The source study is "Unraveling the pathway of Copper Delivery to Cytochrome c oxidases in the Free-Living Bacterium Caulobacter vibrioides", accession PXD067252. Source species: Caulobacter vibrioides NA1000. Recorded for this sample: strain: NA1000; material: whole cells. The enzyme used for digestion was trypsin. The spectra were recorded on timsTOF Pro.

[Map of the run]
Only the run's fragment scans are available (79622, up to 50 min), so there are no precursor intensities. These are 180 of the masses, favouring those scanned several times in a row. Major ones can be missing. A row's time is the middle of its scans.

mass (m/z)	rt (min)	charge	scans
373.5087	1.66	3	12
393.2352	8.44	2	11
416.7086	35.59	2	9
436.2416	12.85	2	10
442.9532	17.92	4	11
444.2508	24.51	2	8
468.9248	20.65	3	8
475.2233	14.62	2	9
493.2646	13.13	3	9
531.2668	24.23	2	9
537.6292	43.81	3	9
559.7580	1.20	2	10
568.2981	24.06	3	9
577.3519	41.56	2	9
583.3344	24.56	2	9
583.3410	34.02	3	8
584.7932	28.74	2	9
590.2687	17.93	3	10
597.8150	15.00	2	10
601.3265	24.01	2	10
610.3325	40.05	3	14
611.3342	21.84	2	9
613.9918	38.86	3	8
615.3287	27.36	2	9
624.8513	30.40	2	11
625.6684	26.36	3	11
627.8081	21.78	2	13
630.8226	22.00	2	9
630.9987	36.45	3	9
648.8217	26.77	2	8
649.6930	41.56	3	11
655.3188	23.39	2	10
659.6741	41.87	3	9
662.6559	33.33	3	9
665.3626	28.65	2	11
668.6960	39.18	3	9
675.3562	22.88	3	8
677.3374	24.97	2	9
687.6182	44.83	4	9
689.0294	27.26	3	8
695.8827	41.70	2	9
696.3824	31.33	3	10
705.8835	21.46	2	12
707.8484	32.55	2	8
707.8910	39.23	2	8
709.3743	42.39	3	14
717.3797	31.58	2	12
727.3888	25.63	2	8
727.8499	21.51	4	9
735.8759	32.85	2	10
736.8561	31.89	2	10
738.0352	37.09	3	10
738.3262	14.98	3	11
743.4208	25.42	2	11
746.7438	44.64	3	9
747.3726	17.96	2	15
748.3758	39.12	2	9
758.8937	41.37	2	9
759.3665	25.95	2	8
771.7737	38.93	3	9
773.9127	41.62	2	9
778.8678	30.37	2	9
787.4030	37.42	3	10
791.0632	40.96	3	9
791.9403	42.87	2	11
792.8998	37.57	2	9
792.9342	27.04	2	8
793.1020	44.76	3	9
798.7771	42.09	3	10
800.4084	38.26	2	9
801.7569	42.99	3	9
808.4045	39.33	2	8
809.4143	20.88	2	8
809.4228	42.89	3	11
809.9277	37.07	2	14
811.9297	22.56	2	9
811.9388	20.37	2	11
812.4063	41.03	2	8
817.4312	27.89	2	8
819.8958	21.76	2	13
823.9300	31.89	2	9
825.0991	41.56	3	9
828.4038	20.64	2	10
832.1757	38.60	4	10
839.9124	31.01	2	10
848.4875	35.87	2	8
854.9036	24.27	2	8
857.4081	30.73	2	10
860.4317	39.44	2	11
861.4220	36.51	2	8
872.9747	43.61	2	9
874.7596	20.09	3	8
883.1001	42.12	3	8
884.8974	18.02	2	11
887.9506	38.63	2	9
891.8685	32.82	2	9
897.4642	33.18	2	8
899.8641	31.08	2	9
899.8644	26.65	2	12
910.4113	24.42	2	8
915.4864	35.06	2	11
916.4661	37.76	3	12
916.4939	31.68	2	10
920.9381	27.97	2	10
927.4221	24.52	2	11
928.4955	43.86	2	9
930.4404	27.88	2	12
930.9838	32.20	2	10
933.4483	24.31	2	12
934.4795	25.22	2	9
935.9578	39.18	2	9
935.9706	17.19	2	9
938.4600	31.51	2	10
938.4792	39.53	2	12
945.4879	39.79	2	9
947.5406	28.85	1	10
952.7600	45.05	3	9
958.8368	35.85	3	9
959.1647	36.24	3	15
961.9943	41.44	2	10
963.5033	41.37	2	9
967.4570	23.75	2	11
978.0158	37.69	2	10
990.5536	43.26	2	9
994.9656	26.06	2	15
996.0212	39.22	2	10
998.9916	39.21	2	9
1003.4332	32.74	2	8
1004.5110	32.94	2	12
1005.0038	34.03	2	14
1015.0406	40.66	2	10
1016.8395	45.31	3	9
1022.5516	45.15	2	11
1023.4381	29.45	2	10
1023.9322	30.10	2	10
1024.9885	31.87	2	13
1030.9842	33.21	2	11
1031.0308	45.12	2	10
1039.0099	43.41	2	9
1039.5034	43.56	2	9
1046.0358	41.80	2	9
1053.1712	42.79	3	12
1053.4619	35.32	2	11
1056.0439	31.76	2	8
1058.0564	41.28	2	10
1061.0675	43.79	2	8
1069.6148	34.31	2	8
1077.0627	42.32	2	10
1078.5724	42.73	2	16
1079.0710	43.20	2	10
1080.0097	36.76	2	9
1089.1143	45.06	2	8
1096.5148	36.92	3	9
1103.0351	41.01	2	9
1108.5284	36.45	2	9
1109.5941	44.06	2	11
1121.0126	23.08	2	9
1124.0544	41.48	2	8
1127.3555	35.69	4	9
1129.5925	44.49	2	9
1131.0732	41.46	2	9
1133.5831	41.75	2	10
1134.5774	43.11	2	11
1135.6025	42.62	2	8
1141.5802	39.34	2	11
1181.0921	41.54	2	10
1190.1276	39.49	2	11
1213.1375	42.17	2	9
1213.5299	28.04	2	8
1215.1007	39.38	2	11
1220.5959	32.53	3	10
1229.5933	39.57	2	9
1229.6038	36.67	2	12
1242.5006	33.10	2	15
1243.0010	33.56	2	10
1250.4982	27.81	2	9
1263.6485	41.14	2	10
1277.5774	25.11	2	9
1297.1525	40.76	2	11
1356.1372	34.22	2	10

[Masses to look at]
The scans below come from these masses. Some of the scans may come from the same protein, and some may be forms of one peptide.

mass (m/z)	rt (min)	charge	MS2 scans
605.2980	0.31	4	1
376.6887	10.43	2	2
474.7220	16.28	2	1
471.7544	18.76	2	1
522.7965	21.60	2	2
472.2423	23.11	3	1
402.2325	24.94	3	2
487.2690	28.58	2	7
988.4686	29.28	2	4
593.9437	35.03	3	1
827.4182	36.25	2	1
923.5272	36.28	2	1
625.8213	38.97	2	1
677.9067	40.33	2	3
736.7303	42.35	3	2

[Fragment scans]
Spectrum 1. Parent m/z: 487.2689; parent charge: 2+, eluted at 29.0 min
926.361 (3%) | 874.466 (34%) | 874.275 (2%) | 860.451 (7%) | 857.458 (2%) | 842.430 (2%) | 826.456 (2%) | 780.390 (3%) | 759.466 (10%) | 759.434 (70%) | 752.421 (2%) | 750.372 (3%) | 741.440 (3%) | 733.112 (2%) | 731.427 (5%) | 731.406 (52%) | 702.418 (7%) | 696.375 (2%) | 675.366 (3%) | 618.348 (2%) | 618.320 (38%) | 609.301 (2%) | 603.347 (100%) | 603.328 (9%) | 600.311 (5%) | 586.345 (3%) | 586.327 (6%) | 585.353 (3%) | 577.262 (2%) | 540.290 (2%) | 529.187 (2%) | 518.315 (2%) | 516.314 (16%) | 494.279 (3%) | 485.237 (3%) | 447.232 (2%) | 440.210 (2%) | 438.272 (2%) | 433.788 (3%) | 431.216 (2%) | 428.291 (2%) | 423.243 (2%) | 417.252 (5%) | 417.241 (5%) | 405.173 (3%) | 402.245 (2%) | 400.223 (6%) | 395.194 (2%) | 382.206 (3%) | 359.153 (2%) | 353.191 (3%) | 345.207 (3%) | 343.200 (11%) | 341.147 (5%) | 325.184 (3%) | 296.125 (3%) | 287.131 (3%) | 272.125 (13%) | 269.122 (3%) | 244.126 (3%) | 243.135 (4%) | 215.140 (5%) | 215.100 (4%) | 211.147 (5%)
Call: VDGVSVLER, 99%
Source protein: Two-component response regulator (CCNA_02854, A0A0H3CBM5)
Fragment assignments:
- 603.347: y(5)
- 759.434: y(7)
- 874.466: y(8)
- 516.314: y(4)
- 272.125: b(3)
- 343.200: y(6)-17^2
- 702.418: y(6)
- 400.223: y(3)-17
- 586.327: y(5)-17
- 417.241: y(3)
- 215.100: b(2)
- 741.440: y(7)-18
- 287.131: y(2)-17
- 244.126: a(3)
- 440.210: b(5)-18
Likely co-fragmented peptide: IEISELNR, 2+, precursor 487.27. Ions: b(2) 243.135, y(3) 402.245, y(5) 618.320, y(6) 731.406, y(7) 860.451

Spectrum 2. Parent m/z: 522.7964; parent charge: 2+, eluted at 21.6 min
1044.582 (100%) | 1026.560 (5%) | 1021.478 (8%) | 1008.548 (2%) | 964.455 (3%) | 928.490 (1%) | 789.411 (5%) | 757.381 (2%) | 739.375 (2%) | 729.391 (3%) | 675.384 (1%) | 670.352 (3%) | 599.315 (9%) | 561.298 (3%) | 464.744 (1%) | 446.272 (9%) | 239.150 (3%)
Call: VRDLDASLR, 99%
Source protein: Lactoylglutathione lyase (CCNA_01375, A0A0H3C7Y0)
Fragment assignments:
- 1044.582: parent
- 446.272: y(4)
- 599.315: b(5)
- 789.411: y(7)
- 561.298: y(5)
- 239.150: b(2)-17
- 670.352: b(6)
- 729.391: a(7)
- 757.381: b(7)
- 739.375: b(7)-18
- 928.490: y(8)-17
- 464.744: y(8)-17^2

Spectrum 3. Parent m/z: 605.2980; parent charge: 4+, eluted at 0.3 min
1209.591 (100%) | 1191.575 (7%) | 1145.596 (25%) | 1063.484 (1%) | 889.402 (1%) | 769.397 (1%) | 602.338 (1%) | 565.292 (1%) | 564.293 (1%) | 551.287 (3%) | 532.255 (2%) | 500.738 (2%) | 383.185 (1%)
Call: unassigned

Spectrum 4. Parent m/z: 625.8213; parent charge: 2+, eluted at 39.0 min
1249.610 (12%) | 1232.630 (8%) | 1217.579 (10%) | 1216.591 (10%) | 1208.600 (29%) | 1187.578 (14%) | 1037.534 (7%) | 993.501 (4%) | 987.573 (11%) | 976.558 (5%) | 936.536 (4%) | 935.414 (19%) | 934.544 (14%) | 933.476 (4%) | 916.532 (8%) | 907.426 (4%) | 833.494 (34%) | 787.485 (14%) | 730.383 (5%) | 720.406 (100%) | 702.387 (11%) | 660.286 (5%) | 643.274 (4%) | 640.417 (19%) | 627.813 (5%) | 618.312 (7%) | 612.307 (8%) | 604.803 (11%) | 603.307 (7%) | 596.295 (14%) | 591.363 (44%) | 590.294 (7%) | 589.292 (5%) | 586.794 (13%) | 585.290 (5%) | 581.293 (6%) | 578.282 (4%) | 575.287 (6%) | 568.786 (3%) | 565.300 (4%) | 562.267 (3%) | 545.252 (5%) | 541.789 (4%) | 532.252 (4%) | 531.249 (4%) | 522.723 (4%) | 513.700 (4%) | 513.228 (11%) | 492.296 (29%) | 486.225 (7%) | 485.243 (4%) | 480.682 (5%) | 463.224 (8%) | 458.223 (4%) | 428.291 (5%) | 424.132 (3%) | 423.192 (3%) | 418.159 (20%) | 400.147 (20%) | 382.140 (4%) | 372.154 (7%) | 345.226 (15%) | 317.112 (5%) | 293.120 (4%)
Call: DSNTIEVFIGR, 99%
Source protein: Two-component response regulator (CCNA_02854, A0A0H3CBM5)
Fragment assignments:
- 720.406: y(6)
- 591.363: y(5)
- 833.494: y(7)
- 492.296: y(4)
- 418.159: b(4)
- 400.147: b(4)-18
- 345.226: y(3)
- 934.544: y(8)
- 702.387: y(6)-18
- 513.228: b(5)-18
- 916.532: y(8)-18
- 660.286: b(6)
- 317.112: b(3)
- 531.249: b(5)
Likely co-fragmented peptide: YVAEFPVAVVR, 2+, precursor 625.35. Ions: b(4) 463.224, y(6) 640.417, y(7) 787.485, y(9) 987.573

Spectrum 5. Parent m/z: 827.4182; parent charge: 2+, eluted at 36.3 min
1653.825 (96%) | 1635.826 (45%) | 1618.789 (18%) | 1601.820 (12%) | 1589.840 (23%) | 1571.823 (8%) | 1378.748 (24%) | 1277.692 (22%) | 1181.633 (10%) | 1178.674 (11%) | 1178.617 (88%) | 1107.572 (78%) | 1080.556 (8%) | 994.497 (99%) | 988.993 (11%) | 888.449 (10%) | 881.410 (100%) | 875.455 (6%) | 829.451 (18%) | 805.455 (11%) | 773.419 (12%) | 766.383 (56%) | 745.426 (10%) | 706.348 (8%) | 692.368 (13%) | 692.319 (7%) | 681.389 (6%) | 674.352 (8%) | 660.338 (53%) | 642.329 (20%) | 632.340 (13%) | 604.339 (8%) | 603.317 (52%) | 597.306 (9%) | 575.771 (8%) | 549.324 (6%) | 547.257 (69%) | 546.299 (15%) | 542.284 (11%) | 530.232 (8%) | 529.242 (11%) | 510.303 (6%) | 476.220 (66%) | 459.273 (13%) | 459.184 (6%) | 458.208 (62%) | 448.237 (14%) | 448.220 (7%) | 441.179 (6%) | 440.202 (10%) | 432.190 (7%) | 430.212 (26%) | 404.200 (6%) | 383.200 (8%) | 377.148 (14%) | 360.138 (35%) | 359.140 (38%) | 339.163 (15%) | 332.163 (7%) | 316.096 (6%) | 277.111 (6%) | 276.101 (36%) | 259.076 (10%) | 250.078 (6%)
Call: M[+15.9949]QTVALIDYGSGNLR, 99%
Source protein: Imidazole glycerol phosphate synthase subunit HisH (hisH, Q9A231)
Fragment assignments:
- 881.410: y(8)
- 994.497: y(9)
- 1653.825: parent
- 1178.617: y(11)
- 1107.572: y(10)
- 547.257: b(5)
- 476.220: b(4)
- 458.208: b(4)-18
- 766.383: y(7)
- 660.338: b(6)
- 603.317: y(6)
- 359.140: b(3)-18
- 276.101: b(2)
- 1378.748: y(13)
- 1277.692: y(12)
- 642.329: b(6)-18
- 546.299: y(5)
- 377.148: b(3)
- 632.340: a(6)
- 459.273: y(4)
- 773.419: b(7)
- 529.242: b(5)-18
- 259.076: b(2)-17
- 745.426: a(7)
- 888.449: b(8)
- 530.232: b(5)-17
- 448.220: a(4)
- 459.184: b(4)-17

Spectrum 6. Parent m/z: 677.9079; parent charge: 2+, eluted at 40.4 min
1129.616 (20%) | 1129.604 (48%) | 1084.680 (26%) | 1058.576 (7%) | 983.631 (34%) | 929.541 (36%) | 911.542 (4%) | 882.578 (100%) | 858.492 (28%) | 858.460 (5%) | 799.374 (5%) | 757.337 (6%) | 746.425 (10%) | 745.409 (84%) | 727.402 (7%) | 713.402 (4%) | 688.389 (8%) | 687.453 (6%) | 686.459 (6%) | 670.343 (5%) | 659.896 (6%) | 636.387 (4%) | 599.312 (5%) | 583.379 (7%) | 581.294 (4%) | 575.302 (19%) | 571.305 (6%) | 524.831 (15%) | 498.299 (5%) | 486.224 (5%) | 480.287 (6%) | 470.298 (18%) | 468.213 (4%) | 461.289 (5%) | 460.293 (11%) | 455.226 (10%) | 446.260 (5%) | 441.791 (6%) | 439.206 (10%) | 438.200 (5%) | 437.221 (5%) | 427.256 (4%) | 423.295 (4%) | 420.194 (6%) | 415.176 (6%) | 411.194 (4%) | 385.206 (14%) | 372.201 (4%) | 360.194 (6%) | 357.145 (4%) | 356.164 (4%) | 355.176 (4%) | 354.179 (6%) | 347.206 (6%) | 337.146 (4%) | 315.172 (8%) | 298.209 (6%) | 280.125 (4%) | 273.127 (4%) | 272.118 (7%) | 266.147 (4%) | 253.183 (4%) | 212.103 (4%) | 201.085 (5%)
Call: GNVTTPVLILTAR, 99%
Source protein: Two-component response regulator (CCNA_02854, A0A0H3CBM5)
Fragment assignments:
- 882.578: y(8)
- 983.631: y(9)
- 1084.680: y(10)
- 460.293: y(4)
- 455.226: b(5)-18
- 583.379: y(11)-18^2
- 347.206: y(3)
- 686.459: y(6)
- 441.791: y(8)^2
- 354.179: b(4)-18
Likely co-fragmented peptide: LIAEAIGLEDAIK, 2+, precursor 678.39. Ions: b(4) 427.256, y(4) 446.260, b(5) 498.299, y(6) 688.389, y(7) 745.409, y(9) 929.541, y(10) 1058.576, y(11) 1129.616

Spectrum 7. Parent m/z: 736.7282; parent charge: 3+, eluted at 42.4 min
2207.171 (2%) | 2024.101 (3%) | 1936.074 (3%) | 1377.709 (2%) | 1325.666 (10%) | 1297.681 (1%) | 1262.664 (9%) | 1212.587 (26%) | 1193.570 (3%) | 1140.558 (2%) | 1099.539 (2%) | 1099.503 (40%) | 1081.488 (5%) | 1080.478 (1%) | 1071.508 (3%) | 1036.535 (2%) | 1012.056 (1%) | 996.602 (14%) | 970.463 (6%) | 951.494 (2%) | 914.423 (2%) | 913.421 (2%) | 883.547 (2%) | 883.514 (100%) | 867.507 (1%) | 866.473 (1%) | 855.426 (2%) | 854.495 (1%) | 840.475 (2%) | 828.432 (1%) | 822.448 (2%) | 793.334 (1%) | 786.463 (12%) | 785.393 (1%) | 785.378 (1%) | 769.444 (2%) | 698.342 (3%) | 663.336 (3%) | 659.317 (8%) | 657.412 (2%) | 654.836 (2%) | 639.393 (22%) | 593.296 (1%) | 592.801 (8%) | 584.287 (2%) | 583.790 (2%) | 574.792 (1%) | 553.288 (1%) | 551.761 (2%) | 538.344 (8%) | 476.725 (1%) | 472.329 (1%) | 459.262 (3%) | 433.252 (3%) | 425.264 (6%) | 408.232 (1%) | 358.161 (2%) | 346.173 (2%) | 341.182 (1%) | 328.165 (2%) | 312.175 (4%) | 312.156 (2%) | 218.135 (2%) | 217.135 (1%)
Call: GGASTERPVDELLPFTLIHR, 99%
Source protein: SalR-family ligand-binding transcriptional regulator (CCNA_02401, A0A0H3CAD0)
Fragment assignments:
- 883.514: y(7)
- 1099.503: b(11)
- 1212.587: b(12)
- 639.393: y(5)
- 996.602: y(8)
- 786.463: y(6)
- 1325.666: b(13)
- 538.344: y(4)
- 659.317: b(7)
- 970.463: b(10)
- 425.264: y(3)
- 1081.488: b(11)-18
- 312.175: y(2)
- 433.252: y(7)-18^2
- 1071.508: a(11)
- 1936.074: y(16)
- 663.336: b(13)^2
- 459.262: internal LPFT
- 855.426: b(9)
- 358.161: internal DEL
- 654.836: b(13)-17^2
- 312.156: internal PVD
- 769.444: y(6)-17
- 408.232: y(3)-17
- 1012.056: y(17)^2
- 1297.681: a(13)
- 785.393: b(15)^2
- 476.725: b(10)-18^2
- 866.473: y(7)-17

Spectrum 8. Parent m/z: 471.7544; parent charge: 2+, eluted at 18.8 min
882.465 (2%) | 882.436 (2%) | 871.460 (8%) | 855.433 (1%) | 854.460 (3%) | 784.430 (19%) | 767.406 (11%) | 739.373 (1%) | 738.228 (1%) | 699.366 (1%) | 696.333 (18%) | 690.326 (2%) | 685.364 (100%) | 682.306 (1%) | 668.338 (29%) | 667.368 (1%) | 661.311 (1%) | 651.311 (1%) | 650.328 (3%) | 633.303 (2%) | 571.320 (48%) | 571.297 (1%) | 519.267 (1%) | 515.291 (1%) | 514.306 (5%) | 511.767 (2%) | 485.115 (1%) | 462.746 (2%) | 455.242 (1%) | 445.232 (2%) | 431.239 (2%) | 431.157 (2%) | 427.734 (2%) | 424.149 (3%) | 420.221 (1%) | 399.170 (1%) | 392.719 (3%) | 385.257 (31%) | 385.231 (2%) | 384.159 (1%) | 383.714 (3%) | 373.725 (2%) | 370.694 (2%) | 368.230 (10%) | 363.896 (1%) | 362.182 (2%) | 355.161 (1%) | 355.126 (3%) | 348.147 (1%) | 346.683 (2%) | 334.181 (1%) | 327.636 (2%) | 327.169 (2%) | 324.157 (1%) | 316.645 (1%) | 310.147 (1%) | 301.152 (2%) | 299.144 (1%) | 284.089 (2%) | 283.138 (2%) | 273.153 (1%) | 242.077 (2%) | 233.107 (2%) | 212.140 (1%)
Call: ASVNGEPLR, 99%
Source protein: Two-component response regulator (CCNA_02854, A0A0H3CBM5)
Fragment assignments:
- 685.364: y(6)
- 571.320: y(5)
- 385.257: y(3)
- 668.338: y(6)-17
- 784.430: y(7)
- 767.406: y(7)-17
- 368.230: y(3)-17
- 871.460: y(8)
- 514.306: y(4)
- 383.714: y(7)-18^2
- 392.719: y(7)^2
- 283.138: internal SVN-18
- 462.746: parent-18^2
- 301.152: internal SVN
- 334.181: y(6)-18^2
- 355.161: b(4)-17

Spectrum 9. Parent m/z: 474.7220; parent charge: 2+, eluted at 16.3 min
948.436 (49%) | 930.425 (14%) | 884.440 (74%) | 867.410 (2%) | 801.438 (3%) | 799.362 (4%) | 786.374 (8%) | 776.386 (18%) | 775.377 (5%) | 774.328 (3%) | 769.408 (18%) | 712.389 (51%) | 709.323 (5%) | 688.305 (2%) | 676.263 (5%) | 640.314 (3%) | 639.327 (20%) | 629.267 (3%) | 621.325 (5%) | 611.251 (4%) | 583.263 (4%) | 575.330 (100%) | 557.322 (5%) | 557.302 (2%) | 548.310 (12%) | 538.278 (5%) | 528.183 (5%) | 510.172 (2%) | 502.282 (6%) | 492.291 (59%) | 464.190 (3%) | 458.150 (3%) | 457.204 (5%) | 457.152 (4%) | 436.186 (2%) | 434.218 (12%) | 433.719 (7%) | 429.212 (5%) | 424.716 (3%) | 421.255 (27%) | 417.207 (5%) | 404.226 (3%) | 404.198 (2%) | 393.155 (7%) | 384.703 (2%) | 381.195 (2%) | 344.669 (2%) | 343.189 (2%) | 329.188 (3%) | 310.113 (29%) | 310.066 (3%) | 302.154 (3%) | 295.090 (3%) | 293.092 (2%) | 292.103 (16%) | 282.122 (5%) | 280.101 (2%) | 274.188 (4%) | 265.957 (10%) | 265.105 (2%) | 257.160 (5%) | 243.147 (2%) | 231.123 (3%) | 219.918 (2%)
Call: DGHM[+15.9949]AFVR, 99%
Source protein: Lactoylglutathione lyase (CCNA_01375, A0A0H3C7Y0)
Fragment assignments:
- 575.330: y(5)-64
- 492.291: y(4)
- 712.389: y(6)-64
- 948.436: parent
- 310.113: b(3)
- 421.255: y(3)
- 639.327: y(5)
- 776.386: y(6)
- 769.408: y(7)-64
- 292.103: b(3)-18
- 417.207: y(7)^2
- 257.160: y(2)-17
- 282.122: a(3)
- 528.183: b(5)
- 457.152: b(4)
- 274.188: y(2)
- 404.226: y(3)-17
- 774.328: b(7)
- 464.190: b(5)-64
- 510.172: b(5)-18

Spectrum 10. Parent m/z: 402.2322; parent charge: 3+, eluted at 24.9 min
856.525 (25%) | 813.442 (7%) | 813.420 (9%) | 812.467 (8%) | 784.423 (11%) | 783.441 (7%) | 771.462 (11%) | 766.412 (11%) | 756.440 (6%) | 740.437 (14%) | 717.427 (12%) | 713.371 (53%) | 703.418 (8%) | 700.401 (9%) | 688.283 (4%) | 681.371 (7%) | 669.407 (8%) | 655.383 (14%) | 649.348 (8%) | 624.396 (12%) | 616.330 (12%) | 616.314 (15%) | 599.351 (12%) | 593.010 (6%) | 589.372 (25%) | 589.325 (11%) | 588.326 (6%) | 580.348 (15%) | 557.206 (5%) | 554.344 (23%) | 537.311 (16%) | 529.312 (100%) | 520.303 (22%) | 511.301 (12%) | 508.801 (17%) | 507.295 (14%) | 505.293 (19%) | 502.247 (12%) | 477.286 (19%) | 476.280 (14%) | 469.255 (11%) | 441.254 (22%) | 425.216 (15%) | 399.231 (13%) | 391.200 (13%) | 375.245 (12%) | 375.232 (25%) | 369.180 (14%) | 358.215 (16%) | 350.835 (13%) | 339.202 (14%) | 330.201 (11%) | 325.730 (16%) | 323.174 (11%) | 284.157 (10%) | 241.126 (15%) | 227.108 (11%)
Call: FSRPQLTTVR, 99%
Source protein: SalR-family ligand-binding transcriptional regulator (CCNA_02401, A0A0H3CAD0)
Fragment assignments:
- 529.312: y(9)^2
- 375.232: y(3)
- 589.372: y(5)
- 520.303: y(9)-18^2
- 477.286: y(8)-17^2
- 358.215: y(3)-17
- 616.314: b(5)
- 339.202: internal PQL
- 476.280: y(4)
- 399.231: y(7)-17^2
- 717.427: y(6)
- 700.401: y(6)-17
- 813.420: b(7)-17
- 588.326: a(5)

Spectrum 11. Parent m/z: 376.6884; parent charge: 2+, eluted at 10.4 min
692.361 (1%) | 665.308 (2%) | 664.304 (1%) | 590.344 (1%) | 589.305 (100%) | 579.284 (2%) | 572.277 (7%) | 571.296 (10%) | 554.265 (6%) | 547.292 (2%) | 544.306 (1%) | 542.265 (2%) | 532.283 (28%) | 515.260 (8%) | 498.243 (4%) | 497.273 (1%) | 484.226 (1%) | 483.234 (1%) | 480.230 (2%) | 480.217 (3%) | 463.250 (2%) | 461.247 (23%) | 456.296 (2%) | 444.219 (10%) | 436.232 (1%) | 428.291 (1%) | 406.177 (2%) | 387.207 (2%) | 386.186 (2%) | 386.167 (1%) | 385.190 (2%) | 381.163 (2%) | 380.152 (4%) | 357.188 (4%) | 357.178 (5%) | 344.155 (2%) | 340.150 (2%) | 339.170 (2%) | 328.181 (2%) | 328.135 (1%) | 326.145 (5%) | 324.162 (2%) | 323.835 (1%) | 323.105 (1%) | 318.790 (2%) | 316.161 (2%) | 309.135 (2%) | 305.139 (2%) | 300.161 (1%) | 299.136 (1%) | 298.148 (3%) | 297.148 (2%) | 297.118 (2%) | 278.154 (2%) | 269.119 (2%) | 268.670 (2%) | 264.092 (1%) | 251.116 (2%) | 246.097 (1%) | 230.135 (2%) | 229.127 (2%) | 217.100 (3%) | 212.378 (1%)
Call: YGASQAR, 95%
Source protein: SalR-family ligand-binding transcriptional regulator (CCNA_02401, A0A0H3CAD0)
Fragment assignments:
- 589.305: y(6)
- 532.283: y(5)
- 461.247: y(4)
- 571.296: y(6)-18
- 444.219: y(4)-17
- 515.260: y(5)-17
- 572.277: y(6)-17
- 357.188: y(3)-17
- 344.155: internal GASQ
- 229.127: y(2)-17

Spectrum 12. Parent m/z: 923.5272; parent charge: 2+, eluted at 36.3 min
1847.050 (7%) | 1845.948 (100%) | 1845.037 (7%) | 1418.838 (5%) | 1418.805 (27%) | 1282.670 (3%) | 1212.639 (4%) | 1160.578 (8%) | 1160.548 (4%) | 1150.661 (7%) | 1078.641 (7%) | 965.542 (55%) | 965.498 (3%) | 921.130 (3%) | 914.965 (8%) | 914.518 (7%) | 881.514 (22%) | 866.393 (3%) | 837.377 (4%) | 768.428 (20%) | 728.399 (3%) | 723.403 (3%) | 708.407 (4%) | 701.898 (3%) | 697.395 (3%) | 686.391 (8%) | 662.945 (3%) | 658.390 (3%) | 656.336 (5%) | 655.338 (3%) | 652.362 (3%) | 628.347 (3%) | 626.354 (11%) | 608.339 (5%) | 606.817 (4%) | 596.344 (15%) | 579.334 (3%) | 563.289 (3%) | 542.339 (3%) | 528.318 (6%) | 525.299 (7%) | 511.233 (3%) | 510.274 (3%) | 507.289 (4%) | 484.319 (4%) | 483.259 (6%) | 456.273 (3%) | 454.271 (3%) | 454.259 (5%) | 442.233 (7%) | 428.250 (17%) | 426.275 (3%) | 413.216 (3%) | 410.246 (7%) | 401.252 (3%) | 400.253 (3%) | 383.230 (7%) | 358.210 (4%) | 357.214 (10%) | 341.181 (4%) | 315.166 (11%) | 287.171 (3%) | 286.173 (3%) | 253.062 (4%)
Call: TAIAAPTAALPAAPTPAGGVK, 90%
Source protein: Flagellar hook length determination protein homolog (flbG, O85688)
Fragment assignments:
- 965.542: y(11)
- 1418.805: y(16)
- 881.514: b(10)
- 768.428: b(9)
- 428.250: b(5)
- 626.354: b(7)
- 357.214: b(4)
- 525.299: b(6)
- 1078.641: y(12)
- 410.246: b(5)-18
- 914.518: parent-18^2
- 528.318: y(6)
- 608.339: b(7)-18
- 341.181: internal AAPT
- 507.289: b(6)-18
- 708.407: y(8)-18
- 286.173: b(3)
- 697.395: b(8)
- 652.362: y(15)-18^2
- 454.271: internal PTAAL

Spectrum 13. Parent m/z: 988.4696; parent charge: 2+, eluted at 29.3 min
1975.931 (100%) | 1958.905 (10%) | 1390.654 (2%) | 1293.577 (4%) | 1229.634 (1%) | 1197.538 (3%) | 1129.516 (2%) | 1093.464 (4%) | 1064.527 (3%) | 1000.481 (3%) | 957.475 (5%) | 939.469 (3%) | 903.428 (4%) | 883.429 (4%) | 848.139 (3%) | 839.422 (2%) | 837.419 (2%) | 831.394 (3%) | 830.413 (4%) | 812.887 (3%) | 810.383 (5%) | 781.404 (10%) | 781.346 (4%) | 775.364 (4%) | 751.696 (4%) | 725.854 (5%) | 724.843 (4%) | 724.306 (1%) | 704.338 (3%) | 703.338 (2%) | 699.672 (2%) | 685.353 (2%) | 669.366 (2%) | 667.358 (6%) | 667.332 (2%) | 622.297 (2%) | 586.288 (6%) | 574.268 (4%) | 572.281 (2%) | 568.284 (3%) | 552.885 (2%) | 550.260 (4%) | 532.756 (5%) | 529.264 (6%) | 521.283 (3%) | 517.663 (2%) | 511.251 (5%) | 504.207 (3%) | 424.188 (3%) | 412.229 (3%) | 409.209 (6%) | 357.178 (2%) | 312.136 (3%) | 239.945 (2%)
Call: AGLDATGVYEAM[+15.9949]NQAVHGR, 90%
Source protein: Imidazole glycerol phosphate synthase subunit HisH (hisH, Q9A231)
Fragment assignments:
- 1975.931: parent
- 781.404: y(7)
- 667.358: y(6)
- 586.288: b(7)
- 529.264: b(6)
- 810.383: y(15)^2
- 511.251: b(6)-18
- 830.413: b(9)-18
- 1064.527: y(10)-64
- 685.353: b(8)
- 1390.654: y(12)
- 357.178: b(4)
- 667.332: b(8)-18

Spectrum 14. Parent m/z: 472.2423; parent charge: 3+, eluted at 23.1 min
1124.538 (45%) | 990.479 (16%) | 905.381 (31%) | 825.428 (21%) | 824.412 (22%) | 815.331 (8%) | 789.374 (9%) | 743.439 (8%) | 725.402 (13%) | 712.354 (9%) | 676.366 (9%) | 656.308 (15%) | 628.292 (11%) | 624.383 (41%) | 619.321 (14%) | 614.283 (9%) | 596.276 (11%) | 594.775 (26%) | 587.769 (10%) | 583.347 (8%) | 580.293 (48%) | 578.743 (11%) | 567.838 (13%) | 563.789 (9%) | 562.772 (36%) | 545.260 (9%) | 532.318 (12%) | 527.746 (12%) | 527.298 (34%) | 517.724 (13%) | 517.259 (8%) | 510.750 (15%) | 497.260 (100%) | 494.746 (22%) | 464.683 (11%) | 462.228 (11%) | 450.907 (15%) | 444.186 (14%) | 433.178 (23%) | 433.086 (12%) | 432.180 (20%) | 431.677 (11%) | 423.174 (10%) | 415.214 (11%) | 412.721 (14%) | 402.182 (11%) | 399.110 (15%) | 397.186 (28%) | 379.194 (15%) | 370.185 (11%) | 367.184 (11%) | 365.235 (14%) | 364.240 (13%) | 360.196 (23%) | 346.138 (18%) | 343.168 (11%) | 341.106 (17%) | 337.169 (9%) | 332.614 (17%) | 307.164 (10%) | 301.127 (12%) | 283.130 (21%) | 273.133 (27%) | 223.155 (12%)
Call: LLHYMIM[+15.9949]HQGR, 55% / LLHYM[+15.9949]IMHQGR, 45%
The fragments leave the site open.
Source protein: Two-component response regulator (CCNA_02854, A0A0H3CBM5)
Fragment assignments for the first candidate:
- 497.260: y(4)
- 580.293: y(5)-64
- 1124.538: y(9)-64
- 527.298: b(4)
- 594.775: y(9)^2
- 360.196: y(3)
- 450.907: parent-64^3
- 379.194: y(6)^2
- 364.240: b(3)
- 517.724: y(8)-17^2
- 343.168: y(3)-17
- 545.260: internal LHYM

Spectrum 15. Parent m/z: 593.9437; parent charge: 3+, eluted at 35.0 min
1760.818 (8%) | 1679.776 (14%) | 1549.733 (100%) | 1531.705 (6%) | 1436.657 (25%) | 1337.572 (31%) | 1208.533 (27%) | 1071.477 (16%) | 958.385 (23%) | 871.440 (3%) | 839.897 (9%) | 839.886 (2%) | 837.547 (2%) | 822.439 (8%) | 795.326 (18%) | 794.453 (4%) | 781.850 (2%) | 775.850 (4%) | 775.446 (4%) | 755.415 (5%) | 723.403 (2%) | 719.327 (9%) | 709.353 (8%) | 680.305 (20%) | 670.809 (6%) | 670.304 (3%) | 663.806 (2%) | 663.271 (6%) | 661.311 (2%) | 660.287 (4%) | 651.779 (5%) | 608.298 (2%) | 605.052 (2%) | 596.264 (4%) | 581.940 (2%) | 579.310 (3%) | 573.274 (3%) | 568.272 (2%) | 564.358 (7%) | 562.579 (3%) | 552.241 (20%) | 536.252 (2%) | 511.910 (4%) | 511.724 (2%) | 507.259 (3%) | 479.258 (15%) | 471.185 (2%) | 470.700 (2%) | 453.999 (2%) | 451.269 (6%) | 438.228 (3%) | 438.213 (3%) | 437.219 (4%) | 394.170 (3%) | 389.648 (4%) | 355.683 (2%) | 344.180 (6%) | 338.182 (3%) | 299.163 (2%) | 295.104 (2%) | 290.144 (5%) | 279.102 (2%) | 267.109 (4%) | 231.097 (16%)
Call: TELVEHLYDQDFDR, 99%
Source protein: Two-component response regulator (CCNA_02854, A0A0H3CBM5)
Fragment assignments:
- 1549.733: y(12)
- 1337.572: y(10)
- 1208.533: y(9)
- 1436.657: y(11)
- 958.385: y(7)
- 680.305: y(5)
- 552.241: y(4)
- 795.326: y(6)
- 1071.477: y(8)
- 231.097: b(2)
- 479.258: internal LVEH
- 822.439: b(7)
- 709.353: b(6)
- 344.180: b(3)
- 663.271: y(5)-17
- 1531.705: y(12)-18
- 290.144: y(2)
- 437.219: y(3)
- 267.109: internal EH
- 596.264: y(9)-17^2
- 660.287: y(10)-18^2
- 389.648: y(6)-17^2
- 471.185: y(7)-17^2
- 839.886: y(13)^2
- 470.700: y(7)-18^2
- 663.806: b(11)-17^2

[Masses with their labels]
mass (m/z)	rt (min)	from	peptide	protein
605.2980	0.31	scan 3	unlabelled	-
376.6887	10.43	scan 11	YGASQAR	SalR-family ligand-binding transcriptional regulator (A0A0H3CAD0)
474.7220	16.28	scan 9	DGHM[+15.9949]AFVR	Lactoylglutathione lyase (A0A0H3C7Y0)
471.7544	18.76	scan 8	ASVNGEPLR	Two-component response regulator (A0A0H3CBM5)
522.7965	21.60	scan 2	VRDLDASLR	Lactoylglutathione lyase (A0A0H3C7Y0)
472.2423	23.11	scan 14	LLHYMIM[+15.9949]HQGR (site uncertain)	Two-component response regulator (A0A0H3CBM5)
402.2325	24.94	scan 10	FSRPQLTTVR	SalR-family ligand-binding transcriptional regulator (A0A0H3CAD0)
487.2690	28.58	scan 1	VDGVSVLER	Two-component response regulator (A0A0H3CBM5)
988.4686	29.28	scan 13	AGLDATGVYEAM[+15.9949]NQAVHGR	hisH
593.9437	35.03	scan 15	TELVEHLYDQDFDR	Two-component response regulator (A0A0H3CBM5)
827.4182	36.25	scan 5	M[+15.9949]QTVALIDYGSGNLR	hisH
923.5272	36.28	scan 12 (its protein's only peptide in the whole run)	TAIAAPTAALPAAPTPAGGVK	flbG (rests on one peptide)
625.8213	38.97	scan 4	DSNTIEVFIGR	Two-component response regulator (A0A0H3CBM5)
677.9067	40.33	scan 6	GNVTTPVLILTAR	Two-component response regulator (A0A0H3CBM5)
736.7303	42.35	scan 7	GGASTERPVDELLPFTLIHR	SalR-family ligand-binding transcriptional regulator (A0A0H3CAD0)

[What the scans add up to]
- Scans 1, 4, 6, 8, 14 and 15: 6 peptides of Two-component response regulator (CCNA_02854, A0A0H3CBM5). These scans cover residues 57-65, 69-81, 141-149, 157-167 and 172-196 of its 225 residues.
- Scans 2 and 9: 2 peptides of Lactoylglutathione lyase (CCNA_01375, A0A0H3C7Y0). These scans cover residues 10-18 and 108-115 of its 145 residues.
- Scans 5 and 13: 2 peptides of Imidazole glycerol phosphate synthase subunit HisH (hisH, Q9A231). These scans cover residues 1-15 and 62-80 of its 213 residues.
- Scans 7, 10 and 11: 3 peptides of SalR-family ligand-binding transcriptional regulator (CCNA_02401, A0A0H3CAD0). These scans cover residues 202-208, 294-303 and 323-342 of its 350 residues.